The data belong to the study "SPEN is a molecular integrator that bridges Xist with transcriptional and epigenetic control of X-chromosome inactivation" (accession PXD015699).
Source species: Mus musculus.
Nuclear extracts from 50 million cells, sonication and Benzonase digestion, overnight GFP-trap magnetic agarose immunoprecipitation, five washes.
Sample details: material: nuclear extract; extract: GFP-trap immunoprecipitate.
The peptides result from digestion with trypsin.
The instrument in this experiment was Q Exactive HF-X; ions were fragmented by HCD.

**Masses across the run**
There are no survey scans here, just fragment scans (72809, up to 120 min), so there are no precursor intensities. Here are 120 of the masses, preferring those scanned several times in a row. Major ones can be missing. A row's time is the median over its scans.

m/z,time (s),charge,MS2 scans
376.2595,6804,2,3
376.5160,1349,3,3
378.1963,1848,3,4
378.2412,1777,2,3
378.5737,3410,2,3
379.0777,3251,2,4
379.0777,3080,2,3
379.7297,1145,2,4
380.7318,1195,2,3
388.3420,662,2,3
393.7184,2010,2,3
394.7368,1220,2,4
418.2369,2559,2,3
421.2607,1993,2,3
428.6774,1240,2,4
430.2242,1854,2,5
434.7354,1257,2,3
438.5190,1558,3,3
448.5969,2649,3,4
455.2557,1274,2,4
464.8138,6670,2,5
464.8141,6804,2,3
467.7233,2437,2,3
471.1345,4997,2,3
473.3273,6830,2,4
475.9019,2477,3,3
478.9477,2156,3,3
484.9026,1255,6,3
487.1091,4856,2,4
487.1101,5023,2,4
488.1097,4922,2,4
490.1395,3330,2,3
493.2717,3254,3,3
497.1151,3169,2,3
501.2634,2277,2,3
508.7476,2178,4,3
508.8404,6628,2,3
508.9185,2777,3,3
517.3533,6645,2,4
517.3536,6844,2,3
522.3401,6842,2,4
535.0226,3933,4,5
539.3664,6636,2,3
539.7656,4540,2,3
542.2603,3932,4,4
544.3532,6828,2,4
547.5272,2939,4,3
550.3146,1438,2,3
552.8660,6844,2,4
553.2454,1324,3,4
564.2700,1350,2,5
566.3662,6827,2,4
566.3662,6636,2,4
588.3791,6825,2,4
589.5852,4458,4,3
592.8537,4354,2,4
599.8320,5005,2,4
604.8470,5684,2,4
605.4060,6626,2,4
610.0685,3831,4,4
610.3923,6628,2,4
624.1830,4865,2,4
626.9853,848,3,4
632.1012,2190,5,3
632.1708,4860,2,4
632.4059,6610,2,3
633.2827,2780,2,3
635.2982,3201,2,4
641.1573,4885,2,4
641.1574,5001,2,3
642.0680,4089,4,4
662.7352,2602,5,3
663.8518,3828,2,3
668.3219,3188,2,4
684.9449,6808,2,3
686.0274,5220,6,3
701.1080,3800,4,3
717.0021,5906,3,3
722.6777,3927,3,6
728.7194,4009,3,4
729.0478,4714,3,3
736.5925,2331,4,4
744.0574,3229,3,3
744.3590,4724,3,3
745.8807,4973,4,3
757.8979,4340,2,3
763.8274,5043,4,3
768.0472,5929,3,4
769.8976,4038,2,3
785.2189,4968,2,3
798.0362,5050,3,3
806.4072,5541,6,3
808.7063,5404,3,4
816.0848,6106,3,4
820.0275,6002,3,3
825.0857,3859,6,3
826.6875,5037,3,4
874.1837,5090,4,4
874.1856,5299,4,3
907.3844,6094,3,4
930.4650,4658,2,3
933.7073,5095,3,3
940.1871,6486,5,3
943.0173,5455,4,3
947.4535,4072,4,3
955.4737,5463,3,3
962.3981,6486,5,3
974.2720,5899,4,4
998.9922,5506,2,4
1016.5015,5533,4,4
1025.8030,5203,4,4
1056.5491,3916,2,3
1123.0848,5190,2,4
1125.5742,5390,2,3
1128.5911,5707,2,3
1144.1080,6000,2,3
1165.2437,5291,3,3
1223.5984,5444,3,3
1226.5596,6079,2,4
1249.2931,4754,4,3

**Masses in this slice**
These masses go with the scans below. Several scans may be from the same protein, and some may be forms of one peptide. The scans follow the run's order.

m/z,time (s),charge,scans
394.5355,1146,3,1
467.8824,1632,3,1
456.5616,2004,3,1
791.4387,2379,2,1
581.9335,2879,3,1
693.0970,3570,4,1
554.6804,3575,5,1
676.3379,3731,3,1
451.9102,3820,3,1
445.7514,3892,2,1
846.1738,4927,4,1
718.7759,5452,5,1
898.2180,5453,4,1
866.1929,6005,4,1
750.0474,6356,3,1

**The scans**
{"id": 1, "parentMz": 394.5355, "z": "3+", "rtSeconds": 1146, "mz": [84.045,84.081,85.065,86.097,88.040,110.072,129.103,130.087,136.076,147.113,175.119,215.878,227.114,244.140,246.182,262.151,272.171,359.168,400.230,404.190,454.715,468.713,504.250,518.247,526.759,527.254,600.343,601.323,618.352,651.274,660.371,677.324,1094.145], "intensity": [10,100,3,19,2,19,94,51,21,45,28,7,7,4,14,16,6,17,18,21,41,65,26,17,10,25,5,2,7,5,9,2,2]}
Top hit: SRDYEREVK
Est. probability: 99%
Source protein: Lymphocyte-specific helicase (Hells, Q60848)
Peak identities: 84.045 imm. E-H2O, 84.081 imm. K-NH3, 88.040 imm. D, 129.103 y1-H2O, 130.087 y1-NH3, 136.076 imm. Y, 147.113 y1, 227.114 b2-NH3, 244.140 b2, 246.182 y2, 359.168 b3, 404.190 b6^2+, 468.713 b7^2+, 518.247 b8^2+, 651.274 b5, 660.371 y5

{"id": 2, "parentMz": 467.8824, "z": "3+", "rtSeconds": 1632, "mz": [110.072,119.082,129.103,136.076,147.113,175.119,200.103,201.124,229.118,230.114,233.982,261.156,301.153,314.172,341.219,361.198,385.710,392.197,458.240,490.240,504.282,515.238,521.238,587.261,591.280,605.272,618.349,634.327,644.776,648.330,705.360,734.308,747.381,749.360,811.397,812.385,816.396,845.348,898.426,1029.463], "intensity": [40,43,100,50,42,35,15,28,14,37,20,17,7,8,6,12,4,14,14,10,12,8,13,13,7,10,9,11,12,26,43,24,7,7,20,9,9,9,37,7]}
Top hit: LDGSMSYSEREK
Est. probability: 99%
Source protein: Lymphocyte-specific helicase (Hells, Q60848)
Peak identities: 129.103 y1-H2O, 136.076 imm. Y, 147.113 y1, 201.124 a2, 229.118 b2, 515.238 y8^2+, 587.261 y10^2+, 644.776 y11^2+, 648.330 y5, 811.397 y6, 898.426 y7, 1029.463 y8

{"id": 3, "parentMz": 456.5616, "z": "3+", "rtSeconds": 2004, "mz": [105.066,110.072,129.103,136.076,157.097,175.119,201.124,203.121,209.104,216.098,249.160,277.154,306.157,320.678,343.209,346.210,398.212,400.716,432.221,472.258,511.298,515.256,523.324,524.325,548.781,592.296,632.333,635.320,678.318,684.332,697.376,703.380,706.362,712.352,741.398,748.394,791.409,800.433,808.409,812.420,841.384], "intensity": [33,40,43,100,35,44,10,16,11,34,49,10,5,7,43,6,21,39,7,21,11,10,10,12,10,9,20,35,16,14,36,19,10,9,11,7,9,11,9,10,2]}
Top hit: SPSPAHLYGDPAR
Est. probability: 99%
Source protein: Transcription factor 3 (Tcf7l1, A1A549)
Peak identities: 110.072 imm. H, 136.076 imm. Y, 157.097 a2, 175.119 y1, 306.157 internal PAH, 343.209 y3, 515.256 y5, 548.781 y10^2+, 592.296 y11^2+, 678.318 y6, 791.409 y7

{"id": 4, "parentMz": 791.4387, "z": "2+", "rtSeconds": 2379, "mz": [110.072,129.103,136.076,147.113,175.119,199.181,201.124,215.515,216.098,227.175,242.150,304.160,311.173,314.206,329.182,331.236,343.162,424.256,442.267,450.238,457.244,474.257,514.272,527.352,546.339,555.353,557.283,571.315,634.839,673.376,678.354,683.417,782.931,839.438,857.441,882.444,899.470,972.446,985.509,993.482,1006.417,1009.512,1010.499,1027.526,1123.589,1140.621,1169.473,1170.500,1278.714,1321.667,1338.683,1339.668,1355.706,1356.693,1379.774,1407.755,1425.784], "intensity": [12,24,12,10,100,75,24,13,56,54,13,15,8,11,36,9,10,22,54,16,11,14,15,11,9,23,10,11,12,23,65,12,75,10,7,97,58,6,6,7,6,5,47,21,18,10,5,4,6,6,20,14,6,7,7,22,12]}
Top hit: LISQIQPEVNRER
Est. probability: 99%
Source protein: Lymphocyte-specific helicase (Hells, Q60848)
Peak identities: 175.119 y1, 199.181 a2, 201.124 internal IS, 216.098 internal SQ, 227.175 b2, 242.150 internal QI, 304.160 y2, 311.173 internal ISQ-H2O, 314.206 b3, 329.182 internal ISQ, 343.162 internal EVN, 424.256 b4-H2O, 442.267 b4, 450.238 y7^2+, 457.244 internal SQIQ, 514.272 y8^2+, 527.352 a5, 555.353 b5, 557.283 y4-NH3, 634.839 y10^2+, 673.376 y5, 678.354 y11^2+, 683.417 b6, 782.931 precursor-NH3^2+, 882.444 y7-NH3, 899.470 y7, 1009.512 y8-H2O, 1010.499 y8-NH3, 1027.526 y8, 1123.589 y9-NH3, 1140.621 y9, 1278.714 b11, 1338.683 y11-NH3, 1355.706 y11, 1379.774 a12, 1407.755 b12

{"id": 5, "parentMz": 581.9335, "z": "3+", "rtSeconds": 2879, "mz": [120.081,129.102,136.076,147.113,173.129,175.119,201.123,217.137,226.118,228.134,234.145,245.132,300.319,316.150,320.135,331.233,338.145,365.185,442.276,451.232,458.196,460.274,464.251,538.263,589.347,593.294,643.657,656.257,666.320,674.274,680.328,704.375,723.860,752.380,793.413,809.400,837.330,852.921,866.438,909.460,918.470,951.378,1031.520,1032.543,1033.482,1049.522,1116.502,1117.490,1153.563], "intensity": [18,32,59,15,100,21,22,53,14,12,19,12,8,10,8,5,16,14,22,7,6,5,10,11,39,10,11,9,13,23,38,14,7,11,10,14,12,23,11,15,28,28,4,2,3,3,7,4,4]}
Top hit: GREDESYNISEVMSK
Est. probability: 99%
Source protein: Lymphocyte-specific helicase (Hells, Q60848)
Peak identities: 129.102 y1-H2O, 136.076 imm. Y, 147.113 y1, 234.145 y2, 316.150 internal SEV, 365.185 y3, 458.196 b4, 464.251 y4, 593.294 y5, 656.257 b6-H2O, 674.274 b6, 680.328 y6, 793.413 y7, 837.330 b7, 951.378 b8

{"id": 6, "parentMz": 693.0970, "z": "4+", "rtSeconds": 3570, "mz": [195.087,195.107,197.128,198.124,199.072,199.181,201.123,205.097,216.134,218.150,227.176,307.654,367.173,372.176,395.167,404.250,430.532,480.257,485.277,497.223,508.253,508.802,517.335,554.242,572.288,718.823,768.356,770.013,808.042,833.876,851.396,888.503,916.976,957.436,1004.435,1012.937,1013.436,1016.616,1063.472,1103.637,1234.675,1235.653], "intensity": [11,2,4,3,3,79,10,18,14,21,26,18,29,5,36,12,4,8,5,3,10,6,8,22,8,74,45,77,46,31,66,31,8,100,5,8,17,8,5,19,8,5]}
Top hit: RGREDESYNISEVMSKEEILSVAK
Est. probability: 99%
Source protein: Lymphocyte-specific helicase (Hells, Q60848)
Peak identities: 201.123 y2-NH3, 218.150 y2, 307.654 b5^2+, 372.176 b6^2+, 404.250 y4, 497.223 b8^2+, 508.802 y9^2+, 517.335 y5, 554.242 b9^2+, 718.823 b12^2+, 768.356 b13^2+, 833.876 b14^2+, 888.503 y8, 1103.637 y10, 1234.675 y11

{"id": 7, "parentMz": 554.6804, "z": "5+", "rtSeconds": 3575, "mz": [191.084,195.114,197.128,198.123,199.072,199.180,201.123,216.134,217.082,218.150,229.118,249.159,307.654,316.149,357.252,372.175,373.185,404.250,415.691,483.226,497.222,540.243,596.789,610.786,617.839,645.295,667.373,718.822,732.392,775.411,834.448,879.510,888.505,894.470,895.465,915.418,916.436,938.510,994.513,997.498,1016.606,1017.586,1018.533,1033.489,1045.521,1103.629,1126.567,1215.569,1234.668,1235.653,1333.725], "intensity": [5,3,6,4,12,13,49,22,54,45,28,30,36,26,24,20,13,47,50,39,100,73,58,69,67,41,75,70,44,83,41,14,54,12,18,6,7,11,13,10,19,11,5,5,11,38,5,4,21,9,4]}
The same neutral mass as scan 6, in a different charge state and at about the same time. The peaks in common include scan 6's b6^2+, b8^2+, b12^2+, y2, y4, y8, y10 and y11.
Top hit: RGREDESYNISEVMSKEEILSVAK
Est. probability: 99%
Source protein: Lymphocyte-specific helicase (Hells, Q60848)
Peak identities: 198.123 internal SK-H2O, 199.072 internal ES-H2O, 201.123 y2-NH3, 216.134 internal SK, 217.082 internal ES, 218.150 y2, 229.118 internal EV, 307.654 b5^2+, 316.149 internal SEV, 372.175 b6^2+, 404.250 y4, 415.691 b7^2+, 497.222 b8^2+, 610.786 b10^2+, 617.839 y11^2+, 645.295 b11-H2O^2+, 667.373 y12^2+, 718.822 b12^2+, 775.411 y14^2+, 888.505 y8, 1016.606 y9, 1103.629 y10, 1234.668 y11

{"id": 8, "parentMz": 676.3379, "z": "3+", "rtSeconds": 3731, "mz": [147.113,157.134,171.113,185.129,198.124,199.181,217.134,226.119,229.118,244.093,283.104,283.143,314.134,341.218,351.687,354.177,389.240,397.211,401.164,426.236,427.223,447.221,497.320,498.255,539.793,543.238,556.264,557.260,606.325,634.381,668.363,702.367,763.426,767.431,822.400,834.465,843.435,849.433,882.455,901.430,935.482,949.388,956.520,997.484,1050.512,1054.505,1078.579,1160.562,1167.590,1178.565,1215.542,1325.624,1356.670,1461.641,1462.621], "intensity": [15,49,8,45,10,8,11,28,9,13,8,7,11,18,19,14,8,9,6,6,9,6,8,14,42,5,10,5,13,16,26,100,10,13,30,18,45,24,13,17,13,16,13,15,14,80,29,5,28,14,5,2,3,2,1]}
Top hit: KSINYSELDQFPSELEK
Est. probability: 99%
Source protein: Lymphocyte-specific helicase (Hells, Q60848)
Peak identities: 147.113 y1, 198.124 b2-H2O, 314.134 internal PSE, 351.687 y6^2+, 389.240 y3, 426.236 b4-NH3, 556.264 internal PSELE, 606.325 b5, 702.367 y6, 822.400 b7, 849.433 y7, 935.482 b8, 1050.512 b9, 1160.562 b10-H2O, 1178.565 b10

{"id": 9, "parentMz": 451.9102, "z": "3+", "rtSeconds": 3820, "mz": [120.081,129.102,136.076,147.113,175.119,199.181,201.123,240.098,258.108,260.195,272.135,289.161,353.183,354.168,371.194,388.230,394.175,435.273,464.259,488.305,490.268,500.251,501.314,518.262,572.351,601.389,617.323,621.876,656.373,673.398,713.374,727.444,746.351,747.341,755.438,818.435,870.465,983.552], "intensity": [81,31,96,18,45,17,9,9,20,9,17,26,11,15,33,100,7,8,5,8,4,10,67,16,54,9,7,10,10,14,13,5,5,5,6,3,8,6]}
Top hit: QEIFYTAIVNR
Est. probability: 99%
Source protein: Lymphocyte-specific helicase (Hells, Q60848)
Peak identities: 120.081 imm. F, 136.076 imm. Y, 175.119 y1, 240.098 b2-H2O, 258.108 b2, 272.135 y2-NH3, 289.161 y2, 353.183 b3-H2O, 354.168 b3-NH3, 371.194 b3, 388.230 y3, 490.268 a4, 500.251 b4-H2O, 501.314 y4, 518.262 b4, 572.351 y5, 656.373 y6-NH3, 673.398 y6
Further peaks fit a co-eluting peptide: ILREGSVLDILK (3+), giving 147.113 y1, 260.195 y2, 488.305 y4, 601.389 y5, 755.438 b7, 983.552 b9

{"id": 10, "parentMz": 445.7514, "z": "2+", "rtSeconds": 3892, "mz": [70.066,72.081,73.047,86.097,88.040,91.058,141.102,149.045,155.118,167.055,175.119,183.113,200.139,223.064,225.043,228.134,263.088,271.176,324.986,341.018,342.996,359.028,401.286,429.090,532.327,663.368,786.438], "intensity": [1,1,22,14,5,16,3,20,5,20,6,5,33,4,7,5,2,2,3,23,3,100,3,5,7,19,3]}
Top hit: NIMMLLR
Est. probability: 98%
Source protein: Lymphocyte-specific helicase (Hells, Q60848)
Peak identities: 86.097 imm. L/I, 175.119 y1, 200.139 a2, 228.134 b2, 271.176 y2-NH3, 401.286 y3, 532.327 y4, 663.368 y5

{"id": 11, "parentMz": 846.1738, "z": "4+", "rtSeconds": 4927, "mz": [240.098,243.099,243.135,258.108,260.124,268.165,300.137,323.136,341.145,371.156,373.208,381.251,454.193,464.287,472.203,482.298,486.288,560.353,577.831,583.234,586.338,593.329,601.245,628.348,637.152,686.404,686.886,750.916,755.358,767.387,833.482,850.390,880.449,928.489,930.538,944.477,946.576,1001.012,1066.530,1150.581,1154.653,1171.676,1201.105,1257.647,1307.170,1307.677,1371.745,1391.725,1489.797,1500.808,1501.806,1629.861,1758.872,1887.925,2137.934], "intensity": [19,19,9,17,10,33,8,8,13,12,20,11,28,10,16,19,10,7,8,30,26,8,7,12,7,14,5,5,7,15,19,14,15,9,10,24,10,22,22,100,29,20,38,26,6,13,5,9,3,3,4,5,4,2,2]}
Top hit: (+42.01)-AEQTEPAVITPAMLEEEEQLEAAGLEKERK
Est. probability: 99%
Source protein: Lymphocyte-specific helicase (Hells, Q60848)
Peak identities: 240.098 internal EQ-H2O, 243.099 b2, 243.135 internal LE, 258.108 internal EQ, 268.165 y6^3+, 300.137 internal PAM, 371.156 b3, 381.251 internal PAVI, 454.193 b4-H2O, 472.203 b4, 482.298 internal PAVIT, 560.353 y4, 583.234 b5-H2O, 601.245 b5, 750.916 y13^2+, 767.387 y20^3+, 850.390 b8-H2O, 930.538 y8, 944.477 y16^2+, 1001.012 y17^2+, 1066.530 y18^2+, 1150.581 y20^2+, 1201.105 y21^2+, 1257.647 y22^2+, 1307.170 y23^2+, 1307.677 y23^2+ 13C, 1371.745 y12, 1500.808 y13, 1501.806 y13 13C, 1629.861 y14, 1758.872 y15, 1887.925 y16

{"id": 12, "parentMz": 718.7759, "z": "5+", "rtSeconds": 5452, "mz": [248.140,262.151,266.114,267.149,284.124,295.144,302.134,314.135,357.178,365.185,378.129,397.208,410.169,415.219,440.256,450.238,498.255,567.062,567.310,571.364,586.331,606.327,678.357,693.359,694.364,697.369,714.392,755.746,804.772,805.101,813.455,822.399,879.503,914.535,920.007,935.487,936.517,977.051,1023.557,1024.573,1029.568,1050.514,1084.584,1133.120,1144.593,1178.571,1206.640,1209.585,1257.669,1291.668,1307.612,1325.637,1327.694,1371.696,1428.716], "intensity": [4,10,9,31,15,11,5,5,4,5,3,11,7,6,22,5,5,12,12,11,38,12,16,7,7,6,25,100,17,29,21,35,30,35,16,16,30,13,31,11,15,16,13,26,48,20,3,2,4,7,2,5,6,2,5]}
Compared with scan 8, the neutral mass is about 1562.85 Da heavier. Shared peaks include that scan's b5, b7, b8, b9 and b10. Shifted by that mass, divided by the ion's charge: that scan's y6^2+ to 1133.120 (y19^2+ here).
Top hit: KSINYSELDQFPSELEKLISQIQPEVNRER
Est. probability: 90%
Source protein: Lymphocyte-specific helicase (Hells, Q60848)
Peak identities: 314.135 internal PSE, 357.178 internal LDQ, 450.238 y7^2+, 606.327 b5, 678.357 y11^2+, 693.359 b6, 755.746 y19^3+, 804.772 y20^3+, 805.101 y20^3+ 13C, 822.399 b7, 920.007 y15^2+, 935.487 b8, 1050.514 b9, 1084.584 y18^2+, 1133.120 y19^2+, 1178.571 b10, 1206.640 y20^2+, 1307.612 b11-H2O, 1325.637 b11

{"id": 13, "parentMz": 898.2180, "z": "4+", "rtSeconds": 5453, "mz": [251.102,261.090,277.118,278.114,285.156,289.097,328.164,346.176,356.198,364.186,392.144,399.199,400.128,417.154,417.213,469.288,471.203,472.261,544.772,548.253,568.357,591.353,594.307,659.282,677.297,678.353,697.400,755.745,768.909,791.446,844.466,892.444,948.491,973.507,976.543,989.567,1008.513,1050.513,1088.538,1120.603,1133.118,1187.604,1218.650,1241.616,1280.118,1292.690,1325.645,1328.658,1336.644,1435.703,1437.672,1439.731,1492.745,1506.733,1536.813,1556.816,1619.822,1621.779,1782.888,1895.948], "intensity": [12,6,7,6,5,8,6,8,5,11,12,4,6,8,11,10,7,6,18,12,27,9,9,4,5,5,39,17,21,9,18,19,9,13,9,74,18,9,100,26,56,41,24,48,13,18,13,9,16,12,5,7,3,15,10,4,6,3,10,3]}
Same neutral mass as scan 12, in a different charge state and at about the same time. Recurring here: scan 12's b9, b11, y11^2+, y19^2+ and y19^3+.
Top hit: KSINYSELDQFPSELEKLISQIQPEVNRER
Est. probability: 60%
Source protein: Lymphocyte-specific helicase (Hells, Q60848), if the peptide is right
Peak identities: 678.353 y11^2+, 755.745 y19^3+, 791.446 y13^2+, 976.543 y16^2+, 1050.513 b9, 1133.118 y19^2+, 1325.645 b11, 1492.745 y25^2+, 1556.816 b27-H2O^2+
Further peaks fit a co-eluting peptide: MEPFTAMPLSTPFSLK (2+), giving 261.090 b2, 591.353 y5, 677.297 b6, 989.567 y9, 1120.603 y10, 1292.690 y12, 1536.813 y14

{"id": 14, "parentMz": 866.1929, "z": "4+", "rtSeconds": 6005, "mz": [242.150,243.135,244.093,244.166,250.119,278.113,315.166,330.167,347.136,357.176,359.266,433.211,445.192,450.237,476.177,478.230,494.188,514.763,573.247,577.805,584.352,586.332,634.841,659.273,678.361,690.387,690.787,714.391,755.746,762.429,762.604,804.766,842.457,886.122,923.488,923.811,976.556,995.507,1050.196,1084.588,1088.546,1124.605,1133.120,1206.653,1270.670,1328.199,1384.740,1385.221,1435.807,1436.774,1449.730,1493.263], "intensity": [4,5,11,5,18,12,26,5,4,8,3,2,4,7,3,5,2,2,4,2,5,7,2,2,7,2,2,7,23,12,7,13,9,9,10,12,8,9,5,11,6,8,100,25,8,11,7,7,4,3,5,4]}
Relative to scan 12, the neutral mass is about 128.10 Da lighter. Recurring here: scan 12's y7^2+, y11^2+, y18^2+, y19^2+, y19^3+, y20^2+ and y20^3+. Shifted by that mass: that scan's b5 to 478.230 (b4 here).
Top hit: SINYSELDQFPSELEKLISQIQPEVNRER
Est. probability: 90%
Source protein: Lymphocyte-specific helicase (Hells, Q60848)
Peak identities: 242.150 internal QI, 243.135 internal EL, 244.093 internal DQ, 250.119 internal NY-CO, 278.113 internal NY, 315.166 b3, 330.167 internal SEL, 357.176 internal LDQ, 445.192 internal SELD, 450.237 y7^2+, 478.230 b4, 494.188 internal NYSE, 634.841 y10^2+, 678.361 y11^2+, 755.746 y19^3+, 804.766 y20^3+, 923.488 y23^3+, 976.556 y16^2+, 995.507 y25^3+, 1084.588 y18^2+, 1088.546 b19-H2O^2+, 1124.605 y19-NH3^2+, 1133.120 y19^2+, 1206.653 y20^2+, 1270.670 y21^2+, 1328.199 y22^2+, 1384.740 y23^2+, 1493.263 b26-NH3^2+

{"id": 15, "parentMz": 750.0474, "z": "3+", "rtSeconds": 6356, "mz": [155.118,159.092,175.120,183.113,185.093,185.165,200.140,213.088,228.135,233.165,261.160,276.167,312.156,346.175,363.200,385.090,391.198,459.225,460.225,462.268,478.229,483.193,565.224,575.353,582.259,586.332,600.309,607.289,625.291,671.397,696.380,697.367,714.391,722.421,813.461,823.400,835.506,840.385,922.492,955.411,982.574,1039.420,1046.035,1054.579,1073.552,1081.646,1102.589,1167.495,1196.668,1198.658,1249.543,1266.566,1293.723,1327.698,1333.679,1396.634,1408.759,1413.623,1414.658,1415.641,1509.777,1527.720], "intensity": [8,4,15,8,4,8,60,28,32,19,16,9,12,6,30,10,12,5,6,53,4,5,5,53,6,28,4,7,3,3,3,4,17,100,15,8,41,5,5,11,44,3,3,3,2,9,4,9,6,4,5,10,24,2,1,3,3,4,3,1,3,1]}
Top hit: NIYSFNTDPDVFLFLVSTR
Est. probability: 99%
Source protein: Lymphocyte-specific helicase (Hells, Q60848)
Peak identities: 175.120 y1, 185.093 internal DP-CO, 200.140 a2, 213.088 internal DP, 228.135 b2, 233.165 internal FL-CO, 261.160 internal FL, 276.167 y2, 312.156 internal PDV, 346.175 y3-NH3, 363.200 y3, 391.198 b3, 459.225 internal PDVF, 460.225 b4-H2O, 462.268 y4, 478.229 b4, 575.353 y5, 607.289 b5-H2O, 722.421 y6, 835.506 y7, 840.385 b7, 955.411 b8, 982.574 y8, 1081.646 y9, 1167.495 b10, 1196.668 y10, 1249.543 b11-NH3, 1266.566 b11, 1293.723 y11, 1408.759 y12, 1413.623 b12

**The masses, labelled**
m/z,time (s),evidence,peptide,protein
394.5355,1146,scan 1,SRDYEREVK,Hells
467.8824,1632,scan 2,LDGSMSYSEREK,Hells
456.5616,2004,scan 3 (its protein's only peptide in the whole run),SPSPAHLYGDPAR,Tcf7l1 (rests on one peptide)
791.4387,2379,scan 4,LISQIQPEVNRER,Hells
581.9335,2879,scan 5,GREDESYNISEVMSK,Hells
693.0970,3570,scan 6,RGREDESYNISEVMSKEEILSVAK,Hells
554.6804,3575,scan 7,RGREDESYNISEVMSKEEILSVAK,Hells
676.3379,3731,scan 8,KSINYSELDQFPSELEK,Hells
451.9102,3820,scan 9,QEIFYTAIVNR,Hells
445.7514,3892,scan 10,NIMMLLR,Hells
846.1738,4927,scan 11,(+42.01)-AEQTEPAVITPAMLEEEEQLEAAGLEKERK,Hells
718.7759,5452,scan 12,KSINYSELDQFPSELEKLISQIQPEVNRER,Hells
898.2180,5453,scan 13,KSINYSELDQFPSELEKLISQIQPEVNRER (uncertain),"Hells, if the peptide is right"
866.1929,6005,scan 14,SINYSELDQFPSELEKLISQIQPEVNRER,Hells
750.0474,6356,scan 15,NIYSFNTDPDVFLFLVSTR,Hells

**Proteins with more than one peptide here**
- Scans 1, 2, 4, 5, 6, 7, 8, 9, 10, 11, 12, 14 and 15: 12 peptides of Lymphocyte-specific helicase (Hells, Q60848). These scans cover residues 2-31, 113-136, 459-469, 497-526, 545-551, 628-658 and 760-768 of its 821 residues. Scan 13 may belong here too.